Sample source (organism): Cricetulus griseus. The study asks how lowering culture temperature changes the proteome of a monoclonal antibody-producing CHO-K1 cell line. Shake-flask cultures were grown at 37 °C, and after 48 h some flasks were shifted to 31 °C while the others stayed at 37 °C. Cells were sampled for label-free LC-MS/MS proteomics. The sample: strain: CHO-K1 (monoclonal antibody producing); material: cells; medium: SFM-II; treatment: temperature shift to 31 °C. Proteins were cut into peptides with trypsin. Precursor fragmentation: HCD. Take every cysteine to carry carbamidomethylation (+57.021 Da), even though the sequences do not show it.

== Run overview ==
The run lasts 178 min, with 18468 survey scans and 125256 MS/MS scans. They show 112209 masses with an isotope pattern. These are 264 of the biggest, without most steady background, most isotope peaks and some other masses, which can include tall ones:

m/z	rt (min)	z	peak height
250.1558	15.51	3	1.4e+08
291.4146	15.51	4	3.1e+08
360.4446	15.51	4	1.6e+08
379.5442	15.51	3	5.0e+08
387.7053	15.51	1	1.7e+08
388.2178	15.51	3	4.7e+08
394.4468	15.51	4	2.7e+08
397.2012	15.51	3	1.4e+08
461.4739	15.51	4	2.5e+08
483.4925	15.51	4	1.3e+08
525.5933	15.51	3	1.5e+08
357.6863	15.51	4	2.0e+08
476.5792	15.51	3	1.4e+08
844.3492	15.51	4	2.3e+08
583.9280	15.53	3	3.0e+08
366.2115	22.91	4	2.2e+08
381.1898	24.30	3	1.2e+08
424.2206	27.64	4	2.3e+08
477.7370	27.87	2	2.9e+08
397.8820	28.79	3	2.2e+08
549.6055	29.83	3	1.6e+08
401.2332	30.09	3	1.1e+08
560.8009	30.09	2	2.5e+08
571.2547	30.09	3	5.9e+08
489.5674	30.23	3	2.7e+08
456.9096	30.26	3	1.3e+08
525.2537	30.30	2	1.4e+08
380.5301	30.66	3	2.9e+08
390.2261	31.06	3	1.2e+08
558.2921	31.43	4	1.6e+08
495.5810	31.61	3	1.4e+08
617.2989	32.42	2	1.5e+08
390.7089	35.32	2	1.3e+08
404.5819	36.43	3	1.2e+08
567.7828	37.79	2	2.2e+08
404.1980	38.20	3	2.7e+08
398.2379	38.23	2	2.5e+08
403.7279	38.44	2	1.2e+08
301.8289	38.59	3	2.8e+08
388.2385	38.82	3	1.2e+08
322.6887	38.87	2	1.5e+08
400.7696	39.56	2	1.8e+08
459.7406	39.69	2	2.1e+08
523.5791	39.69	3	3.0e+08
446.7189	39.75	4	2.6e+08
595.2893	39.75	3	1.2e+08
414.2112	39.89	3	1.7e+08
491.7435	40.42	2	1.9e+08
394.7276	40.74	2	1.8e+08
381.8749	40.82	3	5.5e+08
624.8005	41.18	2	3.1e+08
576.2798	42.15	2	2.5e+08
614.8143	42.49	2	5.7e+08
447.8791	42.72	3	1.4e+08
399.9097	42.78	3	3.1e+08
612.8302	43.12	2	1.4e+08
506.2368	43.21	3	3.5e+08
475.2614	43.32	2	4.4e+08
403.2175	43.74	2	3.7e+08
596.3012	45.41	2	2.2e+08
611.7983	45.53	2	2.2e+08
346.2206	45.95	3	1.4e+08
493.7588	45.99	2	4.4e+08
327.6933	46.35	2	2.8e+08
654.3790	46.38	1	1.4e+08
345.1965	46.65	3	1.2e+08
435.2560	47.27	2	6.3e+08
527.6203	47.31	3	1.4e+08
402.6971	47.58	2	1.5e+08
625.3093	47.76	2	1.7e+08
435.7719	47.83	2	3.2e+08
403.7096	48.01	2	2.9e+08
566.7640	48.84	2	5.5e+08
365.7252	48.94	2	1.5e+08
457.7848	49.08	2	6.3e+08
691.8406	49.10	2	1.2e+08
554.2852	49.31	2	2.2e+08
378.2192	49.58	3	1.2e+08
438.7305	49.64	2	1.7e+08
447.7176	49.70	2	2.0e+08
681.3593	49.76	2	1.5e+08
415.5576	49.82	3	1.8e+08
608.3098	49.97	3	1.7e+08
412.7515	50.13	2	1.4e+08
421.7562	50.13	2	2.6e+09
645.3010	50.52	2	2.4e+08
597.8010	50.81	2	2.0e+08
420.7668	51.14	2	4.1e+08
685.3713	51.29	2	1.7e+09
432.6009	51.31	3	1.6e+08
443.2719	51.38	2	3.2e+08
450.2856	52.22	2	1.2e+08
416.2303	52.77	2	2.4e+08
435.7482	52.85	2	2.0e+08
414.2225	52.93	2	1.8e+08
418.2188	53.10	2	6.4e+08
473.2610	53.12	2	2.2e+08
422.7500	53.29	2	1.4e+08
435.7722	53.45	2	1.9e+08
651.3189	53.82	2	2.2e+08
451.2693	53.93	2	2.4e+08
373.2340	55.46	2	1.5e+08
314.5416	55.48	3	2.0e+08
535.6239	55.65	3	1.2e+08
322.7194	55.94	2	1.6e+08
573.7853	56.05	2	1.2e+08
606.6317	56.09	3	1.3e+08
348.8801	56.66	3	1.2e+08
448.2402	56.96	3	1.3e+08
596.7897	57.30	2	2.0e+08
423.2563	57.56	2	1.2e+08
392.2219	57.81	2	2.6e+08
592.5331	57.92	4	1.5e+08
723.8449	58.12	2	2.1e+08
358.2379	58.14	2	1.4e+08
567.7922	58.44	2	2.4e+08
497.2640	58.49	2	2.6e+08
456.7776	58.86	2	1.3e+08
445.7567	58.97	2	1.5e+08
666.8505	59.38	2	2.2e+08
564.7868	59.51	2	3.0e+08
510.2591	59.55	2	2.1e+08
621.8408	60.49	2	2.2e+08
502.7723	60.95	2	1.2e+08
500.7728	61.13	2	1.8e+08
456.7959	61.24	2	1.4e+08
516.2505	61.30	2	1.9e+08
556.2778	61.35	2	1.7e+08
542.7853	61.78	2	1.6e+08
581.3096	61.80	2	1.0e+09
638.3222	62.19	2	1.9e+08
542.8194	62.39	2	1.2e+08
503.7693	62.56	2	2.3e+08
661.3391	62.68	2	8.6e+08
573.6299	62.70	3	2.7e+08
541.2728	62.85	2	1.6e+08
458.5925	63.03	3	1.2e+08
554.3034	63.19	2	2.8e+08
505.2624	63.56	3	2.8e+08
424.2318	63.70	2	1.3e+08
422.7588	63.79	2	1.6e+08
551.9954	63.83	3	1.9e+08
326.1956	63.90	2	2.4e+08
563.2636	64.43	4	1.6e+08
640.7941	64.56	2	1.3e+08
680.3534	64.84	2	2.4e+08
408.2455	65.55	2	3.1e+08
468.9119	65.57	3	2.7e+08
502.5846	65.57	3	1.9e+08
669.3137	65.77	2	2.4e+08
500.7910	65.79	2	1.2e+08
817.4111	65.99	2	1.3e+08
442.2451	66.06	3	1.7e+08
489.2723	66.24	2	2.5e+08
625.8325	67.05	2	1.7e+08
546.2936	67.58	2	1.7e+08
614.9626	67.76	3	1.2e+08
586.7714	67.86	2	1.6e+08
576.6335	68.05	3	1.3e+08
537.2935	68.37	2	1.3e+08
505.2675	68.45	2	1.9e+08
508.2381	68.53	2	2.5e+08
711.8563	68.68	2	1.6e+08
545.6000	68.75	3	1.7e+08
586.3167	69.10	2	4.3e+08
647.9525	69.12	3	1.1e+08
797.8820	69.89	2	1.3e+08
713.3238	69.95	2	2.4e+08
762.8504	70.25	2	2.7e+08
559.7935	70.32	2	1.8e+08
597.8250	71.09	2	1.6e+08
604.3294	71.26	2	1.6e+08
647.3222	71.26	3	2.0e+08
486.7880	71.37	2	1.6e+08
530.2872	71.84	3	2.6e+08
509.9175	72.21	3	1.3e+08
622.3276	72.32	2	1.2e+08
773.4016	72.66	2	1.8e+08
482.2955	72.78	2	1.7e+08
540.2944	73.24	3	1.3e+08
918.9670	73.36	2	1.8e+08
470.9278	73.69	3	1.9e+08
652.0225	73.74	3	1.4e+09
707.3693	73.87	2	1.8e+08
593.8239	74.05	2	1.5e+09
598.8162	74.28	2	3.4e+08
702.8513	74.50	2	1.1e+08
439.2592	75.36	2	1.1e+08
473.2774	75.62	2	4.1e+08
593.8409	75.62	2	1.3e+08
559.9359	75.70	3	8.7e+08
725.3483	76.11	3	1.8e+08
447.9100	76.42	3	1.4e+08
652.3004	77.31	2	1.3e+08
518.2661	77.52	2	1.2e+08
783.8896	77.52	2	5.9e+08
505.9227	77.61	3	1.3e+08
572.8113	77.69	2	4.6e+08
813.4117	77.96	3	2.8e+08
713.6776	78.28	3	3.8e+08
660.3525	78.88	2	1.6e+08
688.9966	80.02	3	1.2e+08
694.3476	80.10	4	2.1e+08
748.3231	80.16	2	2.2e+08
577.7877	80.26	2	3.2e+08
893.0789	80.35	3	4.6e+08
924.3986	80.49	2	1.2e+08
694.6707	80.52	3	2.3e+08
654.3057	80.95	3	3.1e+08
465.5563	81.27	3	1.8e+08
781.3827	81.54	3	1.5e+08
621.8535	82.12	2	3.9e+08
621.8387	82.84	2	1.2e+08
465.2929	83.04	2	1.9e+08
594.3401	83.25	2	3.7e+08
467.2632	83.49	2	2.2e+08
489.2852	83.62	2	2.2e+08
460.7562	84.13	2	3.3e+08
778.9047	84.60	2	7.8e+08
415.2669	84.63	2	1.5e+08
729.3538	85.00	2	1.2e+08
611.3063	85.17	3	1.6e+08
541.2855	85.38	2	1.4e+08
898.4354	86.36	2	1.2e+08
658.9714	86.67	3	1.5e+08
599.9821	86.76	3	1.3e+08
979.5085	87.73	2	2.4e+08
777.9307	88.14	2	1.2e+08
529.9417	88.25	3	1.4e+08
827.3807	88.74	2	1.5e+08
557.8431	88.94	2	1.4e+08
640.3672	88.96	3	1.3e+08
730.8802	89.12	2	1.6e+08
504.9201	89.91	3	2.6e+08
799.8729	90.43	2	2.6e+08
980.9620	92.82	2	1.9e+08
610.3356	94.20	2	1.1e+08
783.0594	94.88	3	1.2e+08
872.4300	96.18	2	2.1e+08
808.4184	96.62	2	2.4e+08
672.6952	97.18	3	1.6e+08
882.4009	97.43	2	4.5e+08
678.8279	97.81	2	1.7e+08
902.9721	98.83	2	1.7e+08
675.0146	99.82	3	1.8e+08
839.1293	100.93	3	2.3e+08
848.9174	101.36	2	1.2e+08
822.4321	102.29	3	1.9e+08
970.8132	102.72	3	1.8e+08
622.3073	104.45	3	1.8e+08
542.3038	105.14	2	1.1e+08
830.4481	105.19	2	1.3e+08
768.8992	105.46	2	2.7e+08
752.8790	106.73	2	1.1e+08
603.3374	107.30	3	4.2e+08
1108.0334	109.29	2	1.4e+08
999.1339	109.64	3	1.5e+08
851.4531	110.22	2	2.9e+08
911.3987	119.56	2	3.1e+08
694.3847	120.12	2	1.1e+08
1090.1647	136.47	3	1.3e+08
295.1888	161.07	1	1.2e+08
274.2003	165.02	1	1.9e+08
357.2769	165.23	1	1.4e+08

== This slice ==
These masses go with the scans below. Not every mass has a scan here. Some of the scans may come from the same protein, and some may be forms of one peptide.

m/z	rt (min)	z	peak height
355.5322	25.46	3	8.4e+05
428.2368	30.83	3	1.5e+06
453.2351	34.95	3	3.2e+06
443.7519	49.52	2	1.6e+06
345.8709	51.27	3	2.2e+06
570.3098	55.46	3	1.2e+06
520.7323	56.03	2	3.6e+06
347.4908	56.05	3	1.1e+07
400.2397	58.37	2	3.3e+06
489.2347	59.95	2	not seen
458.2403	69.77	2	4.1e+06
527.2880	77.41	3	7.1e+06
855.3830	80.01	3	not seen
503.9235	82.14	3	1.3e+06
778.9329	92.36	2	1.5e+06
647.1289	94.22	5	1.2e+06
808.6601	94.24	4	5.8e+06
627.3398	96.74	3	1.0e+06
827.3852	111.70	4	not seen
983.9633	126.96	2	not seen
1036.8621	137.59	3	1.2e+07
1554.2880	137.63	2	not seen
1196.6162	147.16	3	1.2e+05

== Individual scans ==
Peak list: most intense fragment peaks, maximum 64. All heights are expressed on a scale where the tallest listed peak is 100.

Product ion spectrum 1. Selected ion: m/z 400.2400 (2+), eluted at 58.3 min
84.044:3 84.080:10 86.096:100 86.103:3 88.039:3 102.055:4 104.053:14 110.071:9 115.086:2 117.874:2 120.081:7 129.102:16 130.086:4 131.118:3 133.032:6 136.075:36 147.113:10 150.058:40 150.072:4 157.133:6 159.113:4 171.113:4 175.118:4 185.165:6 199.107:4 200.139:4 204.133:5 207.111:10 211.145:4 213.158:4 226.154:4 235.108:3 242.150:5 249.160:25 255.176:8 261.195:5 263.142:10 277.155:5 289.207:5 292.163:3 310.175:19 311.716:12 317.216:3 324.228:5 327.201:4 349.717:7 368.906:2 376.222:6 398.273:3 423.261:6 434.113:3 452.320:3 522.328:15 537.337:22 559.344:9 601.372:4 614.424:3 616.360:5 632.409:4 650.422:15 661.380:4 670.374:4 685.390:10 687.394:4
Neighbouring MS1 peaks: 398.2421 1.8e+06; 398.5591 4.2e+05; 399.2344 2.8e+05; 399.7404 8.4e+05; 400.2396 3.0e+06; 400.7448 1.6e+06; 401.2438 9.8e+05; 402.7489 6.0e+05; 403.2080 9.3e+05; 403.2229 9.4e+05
Annotated peaks:
y(1) +M: 150.058
y(2) +L: 263.142
y(3) +L: 376.222
y(5) +KP: 601.372
y(6)^2 +P: 349.717
b(2) +TP: 199.107
b(3) +K: 327.201
b(5) +PL: 537.337
b(6) +L: 650.422
b(3)-NH3: 310.175
b(6)-H2O: 632.409
a(2): 171.113
int(PL): 211.145
int(PK): 226.154
int(PLL): 324.228
int(KPLL): 452.320
immonium K-NH3: 84.080
immonium L/I: 86.096
immonium M: 104.053
Best hit: TPKPLLM [firm, 98%]
Source protein: Epoxide hydrolase (LOC100758590, A0A8C2QP60)

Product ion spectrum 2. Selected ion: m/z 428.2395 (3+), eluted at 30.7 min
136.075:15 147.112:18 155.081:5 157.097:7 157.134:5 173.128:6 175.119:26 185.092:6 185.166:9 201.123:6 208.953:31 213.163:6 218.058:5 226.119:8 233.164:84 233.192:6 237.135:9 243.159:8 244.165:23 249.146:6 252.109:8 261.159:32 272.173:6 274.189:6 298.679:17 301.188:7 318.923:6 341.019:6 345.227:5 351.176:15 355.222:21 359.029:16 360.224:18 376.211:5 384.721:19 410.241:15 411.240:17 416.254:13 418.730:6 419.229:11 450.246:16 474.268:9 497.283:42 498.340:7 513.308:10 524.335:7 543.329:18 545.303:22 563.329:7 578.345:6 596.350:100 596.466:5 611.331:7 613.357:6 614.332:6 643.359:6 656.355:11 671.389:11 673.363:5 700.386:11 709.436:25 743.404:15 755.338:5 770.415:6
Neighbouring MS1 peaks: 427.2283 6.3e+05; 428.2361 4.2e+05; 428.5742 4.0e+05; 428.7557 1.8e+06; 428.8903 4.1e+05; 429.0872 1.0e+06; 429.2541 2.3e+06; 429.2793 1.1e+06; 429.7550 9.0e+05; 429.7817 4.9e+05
Annotated peaks:
y(1) +R: 175.119
y(2) +V: 274.189
y(3) +A: 345.227
y(4) +E: 474.268
y(5) +A: 545.303
y(6) +Q: 673.363
y(7) +P: 770.415
b(4): 416.254
b(5) +P: 513.308
Best hit: KLSSPPQAEAVR [good, 90%]
Source protein: N-lysine methyltransferase SMYD2 (Smyd2, A0A9J7JJU8)
Looks chimeric with: FLVHNVK [z=2] - y(1) 147.112, b(2) 261.159, y(3) 360.224, y(4) 497.283, y(5) 596.350, b(5) 611.331, y(6) 709.436

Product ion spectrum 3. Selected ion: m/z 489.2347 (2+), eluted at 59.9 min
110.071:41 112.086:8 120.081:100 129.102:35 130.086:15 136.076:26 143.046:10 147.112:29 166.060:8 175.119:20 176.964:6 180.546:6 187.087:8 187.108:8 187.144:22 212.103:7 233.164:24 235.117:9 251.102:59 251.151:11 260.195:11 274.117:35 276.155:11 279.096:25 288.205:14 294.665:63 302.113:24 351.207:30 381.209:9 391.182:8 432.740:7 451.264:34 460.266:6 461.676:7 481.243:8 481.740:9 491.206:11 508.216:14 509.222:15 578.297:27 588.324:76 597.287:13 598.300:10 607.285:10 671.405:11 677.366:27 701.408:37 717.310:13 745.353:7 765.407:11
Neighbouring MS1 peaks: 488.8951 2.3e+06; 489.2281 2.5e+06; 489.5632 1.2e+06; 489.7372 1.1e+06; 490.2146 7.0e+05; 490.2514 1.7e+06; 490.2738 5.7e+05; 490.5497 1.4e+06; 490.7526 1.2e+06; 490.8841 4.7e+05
Annotated peaks: no assignments
Best hit: no confident match

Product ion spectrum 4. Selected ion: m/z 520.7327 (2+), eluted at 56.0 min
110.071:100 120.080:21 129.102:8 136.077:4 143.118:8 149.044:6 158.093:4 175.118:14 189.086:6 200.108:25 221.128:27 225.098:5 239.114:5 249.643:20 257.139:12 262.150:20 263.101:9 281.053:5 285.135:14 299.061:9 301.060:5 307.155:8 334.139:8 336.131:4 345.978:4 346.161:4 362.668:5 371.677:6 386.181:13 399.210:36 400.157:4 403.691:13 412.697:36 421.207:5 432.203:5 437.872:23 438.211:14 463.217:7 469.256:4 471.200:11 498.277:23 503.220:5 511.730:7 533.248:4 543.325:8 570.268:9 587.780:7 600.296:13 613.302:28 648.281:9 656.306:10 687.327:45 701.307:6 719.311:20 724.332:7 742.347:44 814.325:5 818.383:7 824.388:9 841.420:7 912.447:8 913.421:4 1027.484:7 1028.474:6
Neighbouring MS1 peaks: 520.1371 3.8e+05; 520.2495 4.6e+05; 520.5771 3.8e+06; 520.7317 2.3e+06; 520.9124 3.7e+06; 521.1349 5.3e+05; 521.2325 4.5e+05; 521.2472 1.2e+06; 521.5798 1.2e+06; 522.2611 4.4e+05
Annotated peaks:
y(1) +R: 175.118
y(3) +FF: 469.256
y(4) +M: 600.296
y(5) +S: 687.327
y(6) +H: 824.388
y(6)^2: 412.697
y(7)^2 +T: 463.217
y(1)-NH3: 158.093
y(6)-H2O^2: 403.691
b(3)-H2O: 336.131
a(2): 189.086
precursor-H2O^2: 511.730
immonium H: 110.071
immonium F: 120.080
Best hit: DTHSMFFR [firm, 99%]
Source protein: Dolichyl-diphosphooligosaccharide--protein glycosyltransferase 48 kDa subunit (Ddost, G3H9T1)
Looks chimeric with: TFHFDAVEDVHSR [z=3] - y(2) 262.150, b(3) 386.181, y(3) 399.210, y(4) 498.277, b(4) 533.248, y(5) 613.302, b(5) 648.281, b(6) 719.311, y(6) 742.347, b(7) 818.383, y(7) 841.420, y(8) 912.447, y(9) 1027.484

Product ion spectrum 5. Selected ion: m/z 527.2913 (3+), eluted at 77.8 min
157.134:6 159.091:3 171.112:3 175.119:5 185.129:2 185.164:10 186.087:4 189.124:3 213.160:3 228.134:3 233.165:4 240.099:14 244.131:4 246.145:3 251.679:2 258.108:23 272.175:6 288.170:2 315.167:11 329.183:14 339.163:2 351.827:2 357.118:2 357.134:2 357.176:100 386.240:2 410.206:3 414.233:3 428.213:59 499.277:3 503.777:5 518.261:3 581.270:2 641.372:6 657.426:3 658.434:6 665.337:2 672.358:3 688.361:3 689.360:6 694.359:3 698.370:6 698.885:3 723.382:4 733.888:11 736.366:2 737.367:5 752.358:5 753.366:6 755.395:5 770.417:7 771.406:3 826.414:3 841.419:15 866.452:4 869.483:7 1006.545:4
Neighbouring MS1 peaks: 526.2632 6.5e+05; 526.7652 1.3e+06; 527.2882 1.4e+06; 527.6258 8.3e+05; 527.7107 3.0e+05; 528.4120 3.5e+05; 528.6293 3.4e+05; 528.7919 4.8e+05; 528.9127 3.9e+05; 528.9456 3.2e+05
Annotated peaks:
y(1) +R: 175.119
y(5): 641.372
y(6) +E: 770.417
y(7) +V: 869.483
y(8) +H: 1006.545
y(8)^2: 503.777
y(11)^2 +ELF: 698.370
y(12)^2 +A: 733.888
b(2) +IA: 185.129
y(11)-H2O^2: 689.360
b(12)-H2O^2: 694.359
a(2): 157.134
Best hit: IAELFHVEPQLQR [firm, 99%]
Source protein: E3 ubiquitin-protein ligase UHRF (H671_5g15174, A0A061I1Z0)

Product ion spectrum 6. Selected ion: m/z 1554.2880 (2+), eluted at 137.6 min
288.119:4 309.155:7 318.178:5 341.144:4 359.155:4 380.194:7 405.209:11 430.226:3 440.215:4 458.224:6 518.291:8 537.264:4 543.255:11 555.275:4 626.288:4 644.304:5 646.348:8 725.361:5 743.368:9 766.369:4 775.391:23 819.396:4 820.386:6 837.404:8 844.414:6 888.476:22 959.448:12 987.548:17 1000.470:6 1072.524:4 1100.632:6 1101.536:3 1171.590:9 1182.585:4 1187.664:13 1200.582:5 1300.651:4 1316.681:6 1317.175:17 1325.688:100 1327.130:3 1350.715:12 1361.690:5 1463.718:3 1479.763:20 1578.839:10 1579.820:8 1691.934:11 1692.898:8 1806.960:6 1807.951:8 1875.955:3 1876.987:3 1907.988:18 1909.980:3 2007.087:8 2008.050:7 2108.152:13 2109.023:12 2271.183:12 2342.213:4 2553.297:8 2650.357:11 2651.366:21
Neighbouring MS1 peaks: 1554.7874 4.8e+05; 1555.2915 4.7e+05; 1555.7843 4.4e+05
Annotated peaks:
y(3) +NGK: 318.178
y(4) +S: 405.209
y(5) +L: 518.291
y(6) +Q: 646.348
y(7) +E: 775.391
y(8) +I: 888.476
y(9) +V: 987.548
y(10) +I: 1100.632
y(11) +S: 1187.664
y(12) +Y: 1350.715
y(13) +E: 1479.763
y(14) +V: 1578.839
y(15) +L: 1691.934
y(16) +D: 1806.960
y(17) +T: 1907.988
y(18) +V: 2007.087
y(19) +T: 2108.152
y(20) +Y: 2271.183
y(21) +A: 2342.213
y(21)^2: 1171.590
y(23) +PN: 2553.297
y(24) +P: 2650.357
y(24)^2: 1325.688
b(5): 458.224
b(6) +P: 555.275
b(8) +PN: 766.369
b(9) +A: 837.404
b(10) +Y: 1000.470
b(11) +T: 1101.536
b(12) +V: 1200.582
y(24)-H2O^2: 1316.681
y(24)-NH3^2: 1317.175
b(5)-H2O: 440.215
b(6)-H2O: 537.264
b(9)-H2O: 819.396
b(9)-NH3: 820.386
b(12)-H2O: 1182.585
a(5): 430.226
int(GET): 288.119
int(PPN): 309.155
int(GETA): 359.155
int(APPN): 380.194
int(PPNAY): 543.255
int(PPNAYT): 644.304
y(16) isotope: 1807.951
y(24) isotope: 2651.366
Best hit: VGETAPPNAYTVTDLVEYSIVIEQLSNGK [firm, 99%]
Source protein: Dolichyl-diphosphooligosaccharide--protein glycosyltransferase 48 kDa subunit (Ddost, G3H9T1)

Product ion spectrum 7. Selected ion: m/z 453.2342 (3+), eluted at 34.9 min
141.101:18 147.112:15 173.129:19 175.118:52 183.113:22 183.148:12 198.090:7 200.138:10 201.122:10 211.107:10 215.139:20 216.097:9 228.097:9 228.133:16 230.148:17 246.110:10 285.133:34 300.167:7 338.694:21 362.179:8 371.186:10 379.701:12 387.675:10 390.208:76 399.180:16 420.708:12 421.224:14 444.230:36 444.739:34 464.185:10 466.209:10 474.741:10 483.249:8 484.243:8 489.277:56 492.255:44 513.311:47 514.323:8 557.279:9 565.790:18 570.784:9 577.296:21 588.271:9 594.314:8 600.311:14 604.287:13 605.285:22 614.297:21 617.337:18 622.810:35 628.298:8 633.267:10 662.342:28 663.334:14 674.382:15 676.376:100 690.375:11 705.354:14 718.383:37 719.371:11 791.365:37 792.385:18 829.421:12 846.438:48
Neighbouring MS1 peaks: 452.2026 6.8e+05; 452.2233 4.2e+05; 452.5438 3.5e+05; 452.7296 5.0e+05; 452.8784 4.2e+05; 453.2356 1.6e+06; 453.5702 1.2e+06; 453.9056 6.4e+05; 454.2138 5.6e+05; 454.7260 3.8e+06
Annotated peaks:
y(1) +R: 175.118
y(3) +SQ: 390.208
y(4) +V: 489.277
y(5) +Q: 617.337
y(6) +T: 718.383
y(7) +Q: 846.438
y(8)^2 +H: 492.255
y(9)^2 +F: 565.790
y(10)^2 +N: 622.810
b(2) +LN: 228.133
b(6)^2: 371.186
y(5)-NH3: 600.311
y(5)-H2O^2: 300.167
y(7)-NH3: 829.421
y(8)-H2O^2: 483.249
y(9)-NH3^2: 557.279
y(10)-NH3^2: 614.297
b(2)-NH3: 211.107
b(6)-H2O^2: 362.179
a(2): 200.138
Best hit: LNFHQTQVSQR [firm, 99%]
Source protein: FAST kinase domain-containing protein 4 (Tbrg4, G3HMC7)

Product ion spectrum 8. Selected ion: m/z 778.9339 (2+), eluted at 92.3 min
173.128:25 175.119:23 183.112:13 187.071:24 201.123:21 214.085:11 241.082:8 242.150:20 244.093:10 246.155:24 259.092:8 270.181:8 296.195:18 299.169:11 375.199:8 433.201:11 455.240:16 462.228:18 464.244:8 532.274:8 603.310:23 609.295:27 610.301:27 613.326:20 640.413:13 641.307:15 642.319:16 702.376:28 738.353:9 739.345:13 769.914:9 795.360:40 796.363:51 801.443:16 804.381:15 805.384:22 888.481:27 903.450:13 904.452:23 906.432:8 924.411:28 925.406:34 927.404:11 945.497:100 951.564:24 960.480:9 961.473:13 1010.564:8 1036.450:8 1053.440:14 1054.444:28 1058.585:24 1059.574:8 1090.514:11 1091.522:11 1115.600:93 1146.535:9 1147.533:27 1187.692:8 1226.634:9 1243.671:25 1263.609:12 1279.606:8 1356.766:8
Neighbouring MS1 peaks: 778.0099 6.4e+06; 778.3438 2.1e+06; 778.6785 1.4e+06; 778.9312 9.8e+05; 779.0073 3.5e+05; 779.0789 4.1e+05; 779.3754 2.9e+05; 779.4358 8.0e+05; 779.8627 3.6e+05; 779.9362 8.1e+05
Annotated peaks:
y(1) +R: 175.119
y(3) +EE: 433.201
y(4) +V: 532.274
y(5) +A: 603.310
y(6) +V: 702.376
y(7) +V: 801.443
y(8) +S: 888.481
y(9) +G: 945.497
y(10) +L: 1058.585
y(11) +G: 1115.600
y(12) +Q: 1243.671
y(13) +L: 1356.766
b(2) +VT: 201.123
y(9)-H2O^2: 464.244
y(12)-NH3: 1226.634
y(12)-H2O^2: 613.326
b(2)-H2O: 183.112
b(3)-H2O: 296.195
a(2): 173.128
int(EE-H2O): 241.082
int(LQ): 242.150
int(EE): 259.092
int(VVA): 270.181
int(LQG): 299.169
Best hit: VTLQGLGSVVAVEER [firm, 99%]
Source protein: Alpha-mannosidase (Man2b2, A0A8C2MGN8)
Looks chimeric with: AFVHWYVGEGMEEGEFSEAR [z=3] - y(2) 246.155, y(3) 375.199, b(4) 455.240, y(4) 462.228, y(5) 609.295, y(7) 795.360, b(6) 804.381, b(7) 903.450, y(9) 1053.440, b(10) 1146.535

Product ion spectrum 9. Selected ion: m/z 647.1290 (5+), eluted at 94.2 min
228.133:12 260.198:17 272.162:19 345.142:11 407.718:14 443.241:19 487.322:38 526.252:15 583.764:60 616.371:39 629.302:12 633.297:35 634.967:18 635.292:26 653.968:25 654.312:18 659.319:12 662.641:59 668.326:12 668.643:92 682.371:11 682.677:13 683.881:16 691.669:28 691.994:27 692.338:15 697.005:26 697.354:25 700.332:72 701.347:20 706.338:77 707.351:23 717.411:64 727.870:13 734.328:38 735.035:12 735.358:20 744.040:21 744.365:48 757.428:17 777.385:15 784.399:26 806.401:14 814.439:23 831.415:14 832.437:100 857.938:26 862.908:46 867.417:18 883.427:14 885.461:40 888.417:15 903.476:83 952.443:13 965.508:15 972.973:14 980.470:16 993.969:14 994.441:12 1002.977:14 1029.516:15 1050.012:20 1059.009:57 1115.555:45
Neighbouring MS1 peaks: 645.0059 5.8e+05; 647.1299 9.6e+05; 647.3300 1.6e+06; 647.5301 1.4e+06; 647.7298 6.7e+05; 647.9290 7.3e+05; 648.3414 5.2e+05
Annotated peaks:
y(2) +LK: 260.198
y(4) +NL: 487.322
y(5) +E: 616.371
y(6) +T: 717.411
y(7) +D: 832.437
y(8) +A: 903.476
b(3) +TAV: 272.162
b(8): 888.417
b(9)^2 +Y: 526.252
b(10)^2 +D: 583.764
b(11)^2 +V: 633.297
b(13)^2 +SD: 734.328
b(16)^2 +LGQ: 883.427
b(17)^3 +H: 634.967
b(18)^3 +T: 668.643
b(19)^2 +L: 1059.009
b(19)^3: 706.338
b(20)^2 +I: 1115.555
b(20)^3: 744.040
y(7)-H2O: 814.439
y(7)-H2O^2: 407.718
y(8)-H2O: 885.461
y(8)-H2O^2: 443.241
b(18)-NH3^2: 993.969
b(19)-H2O^2: 1050.012
int(NL): 228.133
int(TEN): 345.142
Best hit: TAVIDHHNYDVSDLGQHTLIVADTENLLK [firm, 99%]
Source protein: Dolichyl-diphosphooligosaccharide--protein glycosyltransferase 48 kDa subunit (Ddost, G3H9T1)

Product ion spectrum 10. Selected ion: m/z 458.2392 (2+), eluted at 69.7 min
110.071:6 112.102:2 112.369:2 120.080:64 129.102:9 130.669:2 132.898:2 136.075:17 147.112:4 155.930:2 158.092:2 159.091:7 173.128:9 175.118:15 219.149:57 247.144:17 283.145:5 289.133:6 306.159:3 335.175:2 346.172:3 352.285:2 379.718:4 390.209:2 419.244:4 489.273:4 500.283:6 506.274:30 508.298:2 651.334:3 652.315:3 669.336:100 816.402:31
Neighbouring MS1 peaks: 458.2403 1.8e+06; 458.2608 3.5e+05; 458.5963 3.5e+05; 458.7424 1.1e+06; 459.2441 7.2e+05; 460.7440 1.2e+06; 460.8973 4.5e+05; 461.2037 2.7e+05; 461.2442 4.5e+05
Annotated peaks:
y(1) +R: 175.118
y(2) +M: 306.159
y(3) +I: 419.244
y(4) +S: 506.274
y(5) +Y: 669.336
y(5)^2: 335.175
y(6) +F: 816.402
b(2) +VF: 247.144
y(1)-NH3: 158.092
y(2)-NH3: 289.133
y(5)-H2O: 651.334
y(5)-NH3: 652.315
a(2): 219.149
immonium F: 120.080
immonium Y: 136.075
Best hit: VFYSIMR [firm, 99%]
Source protein: Epoxide hydrolase (LOC100758590, A0A8C2QP60)

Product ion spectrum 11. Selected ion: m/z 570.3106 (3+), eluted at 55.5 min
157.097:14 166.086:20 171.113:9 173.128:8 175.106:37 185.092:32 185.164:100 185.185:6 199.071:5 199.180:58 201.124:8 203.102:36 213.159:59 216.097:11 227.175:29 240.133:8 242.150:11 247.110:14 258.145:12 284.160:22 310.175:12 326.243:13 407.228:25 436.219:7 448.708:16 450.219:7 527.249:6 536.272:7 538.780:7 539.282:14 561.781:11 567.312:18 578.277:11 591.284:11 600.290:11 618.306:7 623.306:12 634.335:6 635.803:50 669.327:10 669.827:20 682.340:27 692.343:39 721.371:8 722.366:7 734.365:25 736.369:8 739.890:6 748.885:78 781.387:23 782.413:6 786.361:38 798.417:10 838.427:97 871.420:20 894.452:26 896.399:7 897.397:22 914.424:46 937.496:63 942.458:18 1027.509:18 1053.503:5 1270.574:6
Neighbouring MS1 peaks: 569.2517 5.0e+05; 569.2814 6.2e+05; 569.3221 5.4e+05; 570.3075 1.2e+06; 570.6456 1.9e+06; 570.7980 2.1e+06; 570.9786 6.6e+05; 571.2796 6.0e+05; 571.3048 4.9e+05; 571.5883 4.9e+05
Annotated peaks:
y(5): 578.277
y(7) +GV: 734.365
y(8) +H: 871.420
y(8)^2: 436.219
y(9) +A: 942.458
y(11)^2 +EQ: 600.290
y(12)^2 +A: 635.803
y(13)^2 +L: 692.343
y(14)^2 +L: 748.885
y(15)^2 +V: 798.417
b(2) +LV: 213.159
b(3) +L: 326.243
y(2)-H2O: 258.145
y(10)-NH3: 1053.503
y(10)-NH3^2: 527.249
y(11)-H2O^2: 591.284
y(14)-H2O^2: 739.890
a(2): 185.164
Best hit: LVLLAEQAHGVSSQEK [firm, 99%]
Source protein: Alpha-mannosidase (Man2b2, A0A8C2MGN8)
Looks chimeric with: ILQYSEPYK [z=2] - b(2) 227.175, y(2) 310.175, y(3) 407.228, y(4) 536.272, y(5) 623.306, y(6) 786.361, y(7) 914.424, y(8) 1027.509

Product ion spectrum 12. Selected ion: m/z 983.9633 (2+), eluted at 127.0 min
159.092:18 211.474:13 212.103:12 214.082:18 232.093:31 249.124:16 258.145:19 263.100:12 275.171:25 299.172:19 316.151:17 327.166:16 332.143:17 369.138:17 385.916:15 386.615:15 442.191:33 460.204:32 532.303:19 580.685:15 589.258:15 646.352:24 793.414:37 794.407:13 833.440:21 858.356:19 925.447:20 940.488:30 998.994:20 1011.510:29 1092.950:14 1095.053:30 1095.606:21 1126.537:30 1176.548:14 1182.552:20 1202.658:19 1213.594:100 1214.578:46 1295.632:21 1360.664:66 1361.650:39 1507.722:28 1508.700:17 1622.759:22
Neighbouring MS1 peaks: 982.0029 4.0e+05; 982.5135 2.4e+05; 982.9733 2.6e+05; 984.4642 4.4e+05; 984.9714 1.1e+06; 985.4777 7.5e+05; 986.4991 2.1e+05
Annotated peaks:
y(2) +QK: 275.171
y(5) +SAV: 532.303
y(6) +N: 646.352
y(7) +F: 793.414
y(8) +F: 940.488
y(9) +A: 1011.510
y(10) +D: 1126.537
y(11) +S: 1213.594
y(12) +F: 1360.664
y(13) +F: 1507.722
y(14) +D: 1622.759
b(3) +SGS: 232.093
b(5) +LD: 460.204
y(2)-NH3: 258.145
b(3)-H2O: 214.082
b(4)-H2O: 327.166
b(5)-H2O: 442.191
b(6)-H2O: 589.258
int(DF): 263.100
int(AVQ): 299.172
int(SLD): 316.151
Best hit: SGSLDFFSDAFFNSAVQK [firm, 99%]
Source protein: Dolichyl-diphosphooligosaccharide--protein glycosyltransferase 48 kDa subunit (Ddost, G3H9T1)

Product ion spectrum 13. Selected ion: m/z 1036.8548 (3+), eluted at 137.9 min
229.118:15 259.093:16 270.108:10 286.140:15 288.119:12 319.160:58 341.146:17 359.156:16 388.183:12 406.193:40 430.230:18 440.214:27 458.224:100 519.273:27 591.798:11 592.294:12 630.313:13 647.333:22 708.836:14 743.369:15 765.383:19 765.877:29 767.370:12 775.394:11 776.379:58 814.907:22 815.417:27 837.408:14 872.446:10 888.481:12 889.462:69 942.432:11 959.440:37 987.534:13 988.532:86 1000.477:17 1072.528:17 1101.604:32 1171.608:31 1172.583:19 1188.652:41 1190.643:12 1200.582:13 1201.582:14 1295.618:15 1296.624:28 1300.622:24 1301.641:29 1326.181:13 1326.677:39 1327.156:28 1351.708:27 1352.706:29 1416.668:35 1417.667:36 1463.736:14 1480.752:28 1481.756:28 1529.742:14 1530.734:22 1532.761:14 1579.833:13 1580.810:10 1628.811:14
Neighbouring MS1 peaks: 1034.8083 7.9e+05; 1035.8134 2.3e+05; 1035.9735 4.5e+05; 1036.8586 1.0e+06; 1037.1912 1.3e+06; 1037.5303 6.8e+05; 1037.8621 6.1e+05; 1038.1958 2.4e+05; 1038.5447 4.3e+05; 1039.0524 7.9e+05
Compared with scan 6, the neutral mass is about 0.98 Da heavier. The peaks in common include scan 6's b(5), b(9), b(10) and b(12). Shifted by that mass: scan 6's y(3) to 319.160, y(4) to 406.193, y(5) to 519.273, y(6) to 647.333, y(7) to 776.379.
Annotated peaks:
y(3) +N(+0.98)GK: 319.160
y(4) +S: 406.193
y(5) +L: 519.273
y(6) +Q: 647.333
y(7) +E: 776.379
y(8) +I: 889.462
y(9) +V: 988.532
y(10) +I: 1101.604
y(11) +S: 1188.652
y(12) +Y: 1351.708
y(13) +E: 1480.752
y(14) +V: 1579.833
y(24)^2: 1326.181
b(3) +VGE: 286.140
b(5) +TA: 458.224
b(9): 837.408
b(10) +Y: 1000.477
b(12) +TV: 1200.582
b(13) +T: 1301.641
b(14) +D: 1416.668
b(15) +L: 1529.742
b(16) +V: 1628.811
y(4)-H2O: 388.183
y(6)-NH3: 630.313
y(8)-NH3: 872.446
y(11)-NH3: 1171.608
y(13)-NH3: 1463.736
y(25)-H2O^2: 1352.706
b(5)-H2O: 440.214
a(5): 430.230
int(DL): 229.118
int(GET-H2O): 270.108
int(GET): 288.119
int(GETA): 359.156
b(12) isotope: 1201.582
y(24)^2 isotope: 1326.677
b(14) isotope: 1417.667
y(13) isotope: 1481.756
b(15) isotope: 1530.734
Best hit: VGETAPPNAYTVTDLVEYSIVIEQLSN(+0.98)GK [firm, 99%]
Source protein: Dolichyl-diphosphooligosaccharide--protein glycosyltransferase 48 kDa subunit (Ddost, G3H9T1)

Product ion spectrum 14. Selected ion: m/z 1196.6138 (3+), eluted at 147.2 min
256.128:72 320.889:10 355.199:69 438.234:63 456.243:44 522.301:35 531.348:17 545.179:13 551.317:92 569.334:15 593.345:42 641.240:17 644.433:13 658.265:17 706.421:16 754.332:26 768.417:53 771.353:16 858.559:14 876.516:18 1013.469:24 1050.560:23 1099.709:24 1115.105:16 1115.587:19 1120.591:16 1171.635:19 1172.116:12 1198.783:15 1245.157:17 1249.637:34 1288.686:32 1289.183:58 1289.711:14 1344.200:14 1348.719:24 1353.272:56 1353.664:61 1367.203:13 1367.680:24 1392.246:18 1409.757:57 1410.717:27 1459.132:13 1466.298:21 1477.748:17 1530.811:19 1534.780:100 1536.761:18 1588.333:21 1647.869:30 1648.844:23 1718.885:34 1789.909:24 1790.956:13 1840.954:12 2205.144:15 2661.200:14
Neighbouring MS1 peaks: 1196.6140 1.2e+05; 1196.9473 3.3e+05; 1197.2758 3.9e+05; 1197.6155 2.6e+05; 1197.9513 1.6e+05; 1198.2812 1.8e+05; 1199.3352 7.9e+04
Annotated peaks:
y(4): 522.301
y(5) +A: 593.345
y(6) +L: 706.421
y(8) +GL: 876.516
y(10) +DE: 1120.591
y(11) +E: 1249.637
y(12) +V: 1348.719
y(13) +E: 1477.748
y(14) +G: 1534.780
y(15) +L: 1647.869
y(16) +A: 1718.885
y(17) +A: 1789.909
y(22): 2205.144
y(28)^2: 1367.203
y(29)^2 +S: 1410.717
b(3) +(+42.01)-AAA: 256.128
b(4) +V: 355.199
b(5) +T: 456.243
b(6) +L: 569.334
b(8) +QA: 768.417
b(5)-H2O: 438.234
b(6)-H2O: 551.317
Best hit: (+42.01)-AAAVTLQASPTASATATATAAALGEVEDEGLLASLFR [firm, 99%]
Source protein: Conserved oligomeric Golgi complex subunit 8 (I79_016681, G3I010)

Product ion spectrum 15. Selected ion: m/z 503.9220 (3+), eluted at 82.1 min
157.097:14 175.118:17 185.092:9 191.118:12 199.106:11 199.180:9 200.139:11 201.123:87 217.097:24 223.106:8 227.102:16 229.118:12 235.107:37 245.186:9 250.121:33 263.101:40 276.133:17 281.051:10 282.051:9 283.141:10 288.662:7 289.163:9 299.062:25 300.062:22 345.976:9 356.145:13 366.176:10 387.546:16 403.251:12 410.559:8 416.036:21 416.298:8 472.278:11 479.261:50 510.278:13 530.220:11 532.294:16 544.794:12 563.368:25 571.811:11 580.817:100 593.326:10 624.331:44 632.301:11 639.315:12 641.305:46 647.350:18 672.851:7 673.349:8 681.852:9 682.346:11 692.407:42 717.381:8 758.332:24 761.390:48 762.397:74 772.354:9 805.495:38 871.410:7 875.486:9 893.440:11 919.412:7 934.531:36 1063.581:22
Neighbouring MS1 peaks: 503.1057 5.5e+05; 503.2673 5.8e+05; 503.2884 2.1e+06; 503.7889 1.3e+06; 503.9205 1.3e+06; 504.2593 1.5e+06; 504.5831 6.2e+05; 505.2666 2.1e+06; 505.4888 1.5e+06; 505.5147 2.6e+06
Annotated peaks:
y(1) +R: 175.118
y(3) +LK: 416.298
y(4) +F: 563.368
y(5) +E: 692.407
y(6) +L: 805.495
y(6)^2: 403.251
y(7) +E: 934.531
y(8) +E: 1063.581
y(8)^2: 532.294
y(9)^2 +P: 580.817
y(9)^3: 387.546
y(10)^2 +S: 624.331
y(11)^2 +D: 681.852
b(2) +FD: 263.101
y(3)-NH3^2: 200.139
y(9)-H2O^2: 571.811
y(11)-H2O^2: 672.851
a(2): 235.107
int(PEE): 356.145
y(11)-H2O^2 isotope: 673.349
Best hit: FDSPEELEFLKR [firm, 99%]
Source protein: C-type lectin domain family 2 member D11 (I79_021561, G3ID00)

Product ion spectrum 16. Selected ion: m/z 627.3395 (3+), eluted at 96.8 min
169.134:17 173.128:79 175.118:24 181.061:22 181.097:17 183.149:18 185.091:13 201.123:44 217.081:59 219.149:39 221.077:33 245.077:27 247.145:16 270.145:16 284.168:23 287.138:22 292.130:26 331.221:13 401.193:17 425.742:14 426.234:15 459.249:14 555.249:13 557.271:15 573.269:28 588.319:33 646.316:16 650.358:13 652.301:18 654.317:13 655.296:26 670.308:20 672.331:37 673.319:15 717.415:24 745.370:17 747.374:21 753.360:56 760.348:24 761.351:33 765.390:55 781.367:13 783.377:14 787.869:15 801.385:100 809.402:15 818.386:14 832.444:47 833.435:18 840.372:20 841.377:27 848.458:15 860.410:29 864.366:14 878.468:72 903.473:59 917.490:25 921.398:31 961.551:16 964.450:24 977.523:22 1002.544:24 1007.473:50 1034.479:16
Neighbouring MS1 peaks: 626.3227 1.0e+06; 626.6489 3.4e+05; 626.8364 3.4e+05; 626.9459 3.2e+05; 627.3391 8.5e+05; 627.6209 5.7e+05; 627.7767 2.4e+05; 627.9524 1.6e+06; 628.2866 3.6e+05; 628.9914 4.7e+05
Compared with scan 9, the neutral mass is about 1351.61 Da lighter. Shared peaks include scan 9's y(6), y(7) and y(8).
Annotated peaks:
y(6): 717.415
y(7) +D: 832.444
y(8) +A: 903.473
y(9) +V: 1002.544
b(6): 652.301
b(7) +L: 765.390
b(8) +I: 878.468
b(9) +V: 977.523
b(7)-H2O: 747.374
b(14)-H2O^2: 745.370
a(2): 201.123
Best hit: DLGQHTLIVADTENLLK [good, 90%]
Source protein: Dolichyl-diphosphooligosaccharide--protein glycosyltransferase 48 kDa subunit (Ddost, G3H9T1)

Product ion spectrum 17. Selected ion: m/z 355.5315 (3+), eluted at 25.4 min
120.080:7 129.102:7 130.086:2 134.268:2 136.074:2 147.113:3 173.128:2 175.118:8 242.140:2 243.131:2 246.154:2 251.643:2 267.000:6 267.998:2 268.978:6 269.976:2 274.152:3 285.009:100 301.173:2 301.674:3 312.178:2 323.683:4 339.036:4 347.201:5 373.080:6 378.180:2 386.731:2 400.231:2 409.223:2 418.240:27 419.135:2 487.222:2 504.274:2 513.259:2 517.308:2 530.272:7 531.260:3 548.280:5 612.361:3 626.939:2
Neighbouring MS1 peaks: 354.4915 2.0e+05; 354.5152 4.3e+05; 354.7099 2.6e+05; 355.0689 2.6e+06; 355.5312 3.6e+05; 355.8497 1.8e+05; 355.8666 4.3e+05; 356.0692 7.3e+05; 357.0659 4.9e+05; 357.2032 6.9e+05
Annotated peaks:
y(1) +R: 175.118
y(2) +A: 246.154
y(3) +T: 347.201
y(4) +A: 418.240
y(5) +V: 517.308
b(5): 548.280
y(4)-H2O: 400.231
b(5)-H2O: 530.272
b(5)-NH3: 531.260
immonium F: 120.080
Best hit: KGFNTVATAR [firm, 99%]
Source protein: Epoxide hydrolase (LOC100758590, A0A8C2QP60)

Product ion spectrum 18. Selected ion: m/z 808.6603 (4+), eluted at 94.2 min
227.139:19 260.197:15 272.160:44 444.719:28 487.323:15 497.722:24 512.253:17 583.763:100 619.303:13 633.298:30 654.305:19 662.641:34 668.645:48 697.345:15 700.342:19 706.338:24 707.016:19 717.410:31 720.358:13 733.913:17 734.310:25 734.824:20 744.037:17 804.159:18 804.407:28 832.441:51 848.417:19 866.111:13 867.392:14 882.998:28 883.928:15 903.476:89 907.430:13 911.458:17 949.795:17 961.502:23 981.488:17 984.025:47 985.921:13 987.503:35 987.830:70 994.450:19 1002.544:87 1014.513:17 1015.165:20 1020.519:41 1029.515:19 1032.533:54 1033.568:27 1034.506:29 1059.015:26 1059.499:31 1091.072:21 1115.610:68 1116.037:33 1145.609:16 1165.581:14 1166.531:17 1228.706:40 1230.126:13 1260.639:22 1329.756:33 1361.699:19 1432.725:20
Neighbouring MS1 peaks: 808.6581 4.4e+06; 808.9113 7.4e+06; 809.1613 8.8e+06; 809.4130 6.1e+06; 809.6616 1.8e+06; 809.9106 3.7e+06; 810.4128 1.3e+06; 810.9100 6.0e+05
Same neutral mass as scan 9, in a different charge state and at about the same time. Shared peaks include that scan's b(19)^2, b(19)^3, b(20)^3, y(2), y(4), y(6), y(7) and y(8).
Annotated peaks:
y(2) +LK: 260.197
y(4) +NL: 487.323
y(6) +TE: 717.410
y(7) +D: 832.441
y(8) +A: 903.476
y(9) +V: 1002.544
y(11) +LI: 1228.706
y(12) +T: 1329.756
y(13)^2 +H: 733.913
y(16)^2 +LGQ: 882.998
y(18)^2 +SD: 984.025
y(19)^2 +V: 1033.568
y(20)^2 +D: 1091.072
y(24)^3: 911.458
y(25)^3 +D: 949.795
y(26)^3 +I: 987.503
y(27)^3 +V: 1020.519
b(3) +TAV: 272.160
b(8)^2: 444.719
b(10) +YD: 1166.531
b(10)^2: 583.763
b(11)^2 +V: 633.298
b(18)^3: 668.645
b(19)^2 +L: 1059.015
b(19)^3: 706.338
b(20)^3 +I: 744.037
precursor-H2O^4: 804.159
precursor-NH3^4: 804.407
y(26)^3 isotope: 987.830
Best hit: TAVIDHHNYDVSDLGQHTLIVADTENLLK [firm, 99%]
Source protein: Dolichyl-diphosphooligosaccharide--protein glycosyltransferase 48 kDa subunit (Ddost, G3H9T1)

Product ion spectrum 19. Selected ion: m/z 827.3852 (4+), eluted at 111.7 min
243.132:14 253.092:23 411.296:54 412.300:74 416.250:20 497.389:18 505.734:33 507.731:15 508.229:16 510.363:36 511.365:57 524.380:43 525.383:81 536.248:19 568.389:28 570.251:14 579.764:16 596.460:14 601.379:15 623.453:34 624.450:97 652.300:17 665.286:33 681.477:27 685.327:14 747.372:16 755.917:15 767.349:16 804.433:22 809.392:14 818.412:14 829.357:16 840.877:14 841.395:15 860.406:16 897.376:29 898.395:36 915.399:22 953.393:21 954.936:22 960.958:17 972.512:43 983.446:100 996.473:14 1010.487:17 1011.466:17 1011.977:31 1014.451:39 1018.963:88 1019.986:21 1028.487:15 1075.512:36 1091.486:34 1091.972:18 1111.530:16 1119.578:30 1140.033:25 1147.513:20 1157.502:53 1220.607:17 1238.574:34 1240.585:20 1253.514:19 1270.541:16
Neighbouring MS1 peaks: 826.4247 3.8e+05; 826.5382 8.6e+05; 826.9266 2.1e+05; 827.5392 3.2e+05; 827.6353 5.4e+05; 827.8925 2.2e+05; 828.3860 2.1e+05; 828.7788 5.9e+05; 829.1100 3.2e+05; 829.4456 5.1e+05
Annotated peaks:
y(5): 652.300
y(8) +GED: 953.393
y(10) +HY: 1253.514
y(14)^2: 840.877
y(15)^2 +D: 898.395
y(16)^2 +L: 954.936
y(17)^2 +G: 983.446
y(18)^2 +A: 1018.963
y(19)^2 +L: 1075.512
y(20)^2 +E: 1140.033
b(2) +DH: 253.092
b(6): 665.286
b(10): 1157.502
b(19)^3: 685.327
y(13)-H2O^2: 767.349
b(8)-H2O: 897.376
b(9)-H2O^2: 505.734
b(10)-H2O^2: 570.251
b(14)-H2O^2: 747.372
Best hit: DHSPDLYSLELAGLDELGKHYGEDSDQFR [good, 90%]
Source protein: Renin receptor (I79_000575, G3GSG4)

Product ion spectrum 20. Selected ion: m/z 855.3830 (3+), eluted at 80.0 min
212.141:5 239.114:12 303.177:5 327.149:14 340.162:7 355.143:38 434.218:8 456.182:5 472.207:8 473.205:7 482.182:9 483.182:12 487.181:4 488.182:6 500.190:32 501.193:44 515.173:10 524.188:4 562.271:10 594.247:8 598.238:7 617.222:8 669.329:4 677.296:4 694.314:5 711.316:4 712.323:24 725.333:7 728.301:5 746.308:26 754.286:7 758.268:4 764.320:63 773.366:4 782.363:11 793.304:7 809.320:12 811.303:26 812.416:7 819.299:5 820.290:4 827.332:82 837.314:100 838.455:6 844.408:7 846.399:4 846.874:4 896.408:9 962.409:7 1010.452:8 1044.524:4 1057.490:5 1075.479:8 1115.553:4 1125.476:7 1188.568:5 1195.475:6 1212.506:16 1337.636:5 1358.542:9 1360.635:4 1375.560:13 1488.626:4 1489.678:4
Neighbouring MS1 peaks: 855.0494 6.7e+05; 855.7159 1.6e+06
Annotated peaks:
y(2) +QR: 303.177
y(3) +M: 434.218
y(4) +Q: 562.271
y(5) +Y: 725.333
y(6) +G: 782.363
y(7) +N: 896.408
y(8) +N: 1010.452
y(9) +D: 1125.476
y(10) +S: 1212.506
y(11) +Y: 1375.560
y(12) +L: 1488.626
b(9): 962.409
b(10) +I: 1075.479
b(11) +L: 1188.568
y(10)-NH3: 1195.475
y(10)-NH3^2: 598.238
y(11)-NH3: 1358.542
b(10)-H2O: 1057.490
Best hit: TSSDLNSEQILYSDNNGYQMQR isolated at M+1 [firm, 99%]
Source protein: Alpha-mannosidase (Man2b2, A0A8C2MGN8)

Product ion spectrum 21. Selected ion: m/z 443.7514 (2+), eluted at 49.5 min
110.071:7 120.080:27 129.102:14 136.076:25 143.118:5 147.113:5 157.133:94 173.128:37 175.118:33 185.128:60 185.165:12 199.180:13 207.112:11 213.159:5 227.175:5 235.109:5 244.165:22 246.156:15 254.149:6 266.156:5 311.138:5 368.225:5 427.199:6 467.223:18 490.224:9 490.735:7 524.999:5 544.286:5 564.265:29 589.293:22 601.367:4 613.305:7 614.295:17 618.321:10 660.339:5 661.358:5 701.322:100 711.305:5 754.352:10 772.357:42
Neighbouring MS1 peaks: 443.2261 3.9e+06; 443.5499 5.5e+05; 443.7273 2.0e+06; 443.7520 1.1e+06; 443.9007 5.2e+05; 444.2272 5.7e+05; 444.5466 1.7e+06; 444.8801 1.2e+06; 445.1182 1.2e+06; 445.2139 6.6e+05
Annotated peaks:
y(1) +R: 175.118
y(2) +A: 246.156
y(4) +ED: 490.224
y(5) +V: 589.293
b(2) +AL: 185.128
a(2): 157.133
Best hit: ALLVEDAR [firm, 98%]
Source protein: FAST kinase domain-containing protein 4 (Tbrg4, G3HMC7)

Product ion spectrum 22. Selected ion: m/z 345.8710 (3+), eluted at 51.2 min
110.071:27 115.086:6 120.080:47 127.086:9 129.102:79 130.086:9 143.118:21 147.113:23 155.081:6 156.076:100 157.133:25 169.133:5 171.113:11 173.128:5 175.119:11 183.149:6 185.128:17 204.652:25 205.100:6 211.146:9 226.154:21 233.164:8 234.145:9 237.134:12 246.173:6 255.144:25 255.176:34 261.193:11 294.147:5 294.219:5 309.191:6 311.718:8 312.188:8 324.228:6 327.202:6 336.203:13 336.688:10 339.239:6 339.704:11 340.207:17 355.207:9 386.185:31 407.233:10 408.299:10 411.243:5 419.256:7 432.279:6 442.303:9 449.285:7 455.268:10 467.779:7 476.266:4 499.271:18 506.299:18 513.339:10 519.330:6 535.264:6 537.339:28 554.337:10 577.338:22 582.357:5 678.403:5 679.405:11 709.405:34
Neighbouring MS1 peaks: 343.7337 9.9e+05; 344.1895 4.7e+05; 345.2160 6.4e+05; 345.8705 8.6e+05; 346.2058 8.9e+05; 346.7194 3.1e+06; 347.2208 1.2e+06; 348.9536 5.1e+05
Relative to scan 1, the neutral mass is about 236.13 Da heavier. Recurring here: that scan's b(3) and b(5). Moved by the same mass, divided by the ion's charge: that scan's y(1) to 386.185 (y(3) here), y(2) to 499.271 (y(4) here), y(6)^2 to 467.779 (y(8)^2 here).
Annotated peaks:
y(1) +H: 156.076
y(2) +V: 255.144
y(3) +M: 386.185
y(4) +L: 499.271
y(6) +PL: 709.405
y(6)^2: 355.207
y(7)^2 +K: 419.256
y(8)^2 +P: 467.779
y(8)^3: 312.188
b(3) +TPK: 327.202
b(5) +PL: 537.339
y(2)-H2O: 237.134
b(3)-H2O: 309.191
b(4)-NH3: 407.233
b(5)-H2O: 519.330
a(2): 171.113
int(PLL): 324.228
int(KPL): 339.239
int(PLLM): 455.268
int(PLLMV): 554.337
immonium H: 110.071
Best hit: TPKPLLMVH [firm, 99%]
Source protein: Epoxide hydrolase (LOC100758590, A0A8C2QP60)

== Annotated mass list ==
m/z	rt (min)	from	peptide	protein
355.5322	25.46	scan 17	KGFNTVATAR	Epoxide hydrolase (A0A8C2QP60)
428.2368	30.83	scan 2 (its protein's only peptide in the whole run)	KLSSPPQAEAVR	Smyd2 (rests on one peptide)
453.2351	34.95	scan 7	LNFHQTQVSQR	Tbrg4
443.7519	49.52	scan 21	ALLVEDAR	Tbrg4
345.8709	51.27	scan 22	TPKPLLMVH	Epoxide hydrolase (A0A8C2QP60)
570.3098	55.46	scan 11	LVLLAEQAHGVSSQEK	Man2b2
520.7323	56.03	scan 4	DTHSMFFR	Ddost
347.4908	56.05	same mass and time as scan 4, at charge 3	DTHSMFFR	Ddost
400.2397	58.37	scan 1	TPKPLLM	Epoxide hydrolase (A0A8C2QP60)
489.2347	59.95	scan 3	unassigned	-
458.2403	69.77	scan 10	VFYSIMR	Epoxide hydrolase (A0A8C2QP60)
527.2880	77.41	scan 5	IAELFHVEPQLQR	E3 ubiquitin-protein ligase UHRF (A0A061I1Z0)
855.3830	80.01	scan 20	TSSDLNSEQILYSDNNGYQMQR isolated at M+1	Man2b2
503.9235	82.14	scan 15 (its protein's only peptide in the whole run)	FDSPEELEFLKR	C-type lectin domain family 2 member D11 (G3ID00) (rests on one peptide)
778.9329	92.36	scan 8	VTLQGLGSVVAVEER	Man2b2
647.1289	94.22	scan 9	TAVIDHHNYDVSDLGQHTLIVADTENLLK	Ddost
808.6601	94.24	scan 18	TAVIDHHNYDVSDLGQHTLIVADTENLLK	Ddost
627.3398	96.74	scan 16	DLGQHTLIVADTENLLK	Ddost
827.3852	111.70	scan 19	DHSPDLYSLELAGLDELGKHYGEDSDQFR	Renin receptor (G3GSG4)
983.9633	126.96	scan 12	SGSLDFFSDAFFNSAVQK	Ddost
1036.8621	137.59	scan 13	VGETAPPNAYTVTDLVEYSIVIEQLSN(+0.98)GK	Ddost
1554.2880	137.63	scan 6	VGETAPPNAYTVTDLVEYSIVIEQLSNGK	Ddost
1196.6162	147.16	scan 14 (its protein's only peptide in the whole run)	(+42.01)-AAAVTLQASPTASATATATAAALGEVEDEGLLASLFR	Conserved oligomeric Golgi complex subunit 8 (G3I010) (rests on one peptide)

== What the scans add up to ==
- Scans 1, 10, 17 and 22: 4 peptides of Epoxide hydrolase (LOC100758590, A0A8C2QP60). These scans cover residues 140-148, 197-206 and 289-295 of its 455 residues.
- Scans 4, 6, 9, 12, 13, 16 and 18: 5 peptides of Dolichyl-diphosphooligosaccharide--protein glycosyltransferase 48 kDa subunit (Ddost, G3H9T1). These scans cover residues 43-50, 139-167, 243-260 and 301-329 of its 441 residues.
- Scans 7 and 21: 2 peptides of FAST kinase domain-containing protein 4 (Tbrg4, G3HMC7). These scans cover residues 117-124 and 303-313 of its 629 residues.
- Scans 8, 11 and 20: 3 peptides of Alpha-mannosidase (Man2b2, A0A8C2MGN8). These scans cover residues 714-735, 766-781 and 934-948 of its 1006 residues.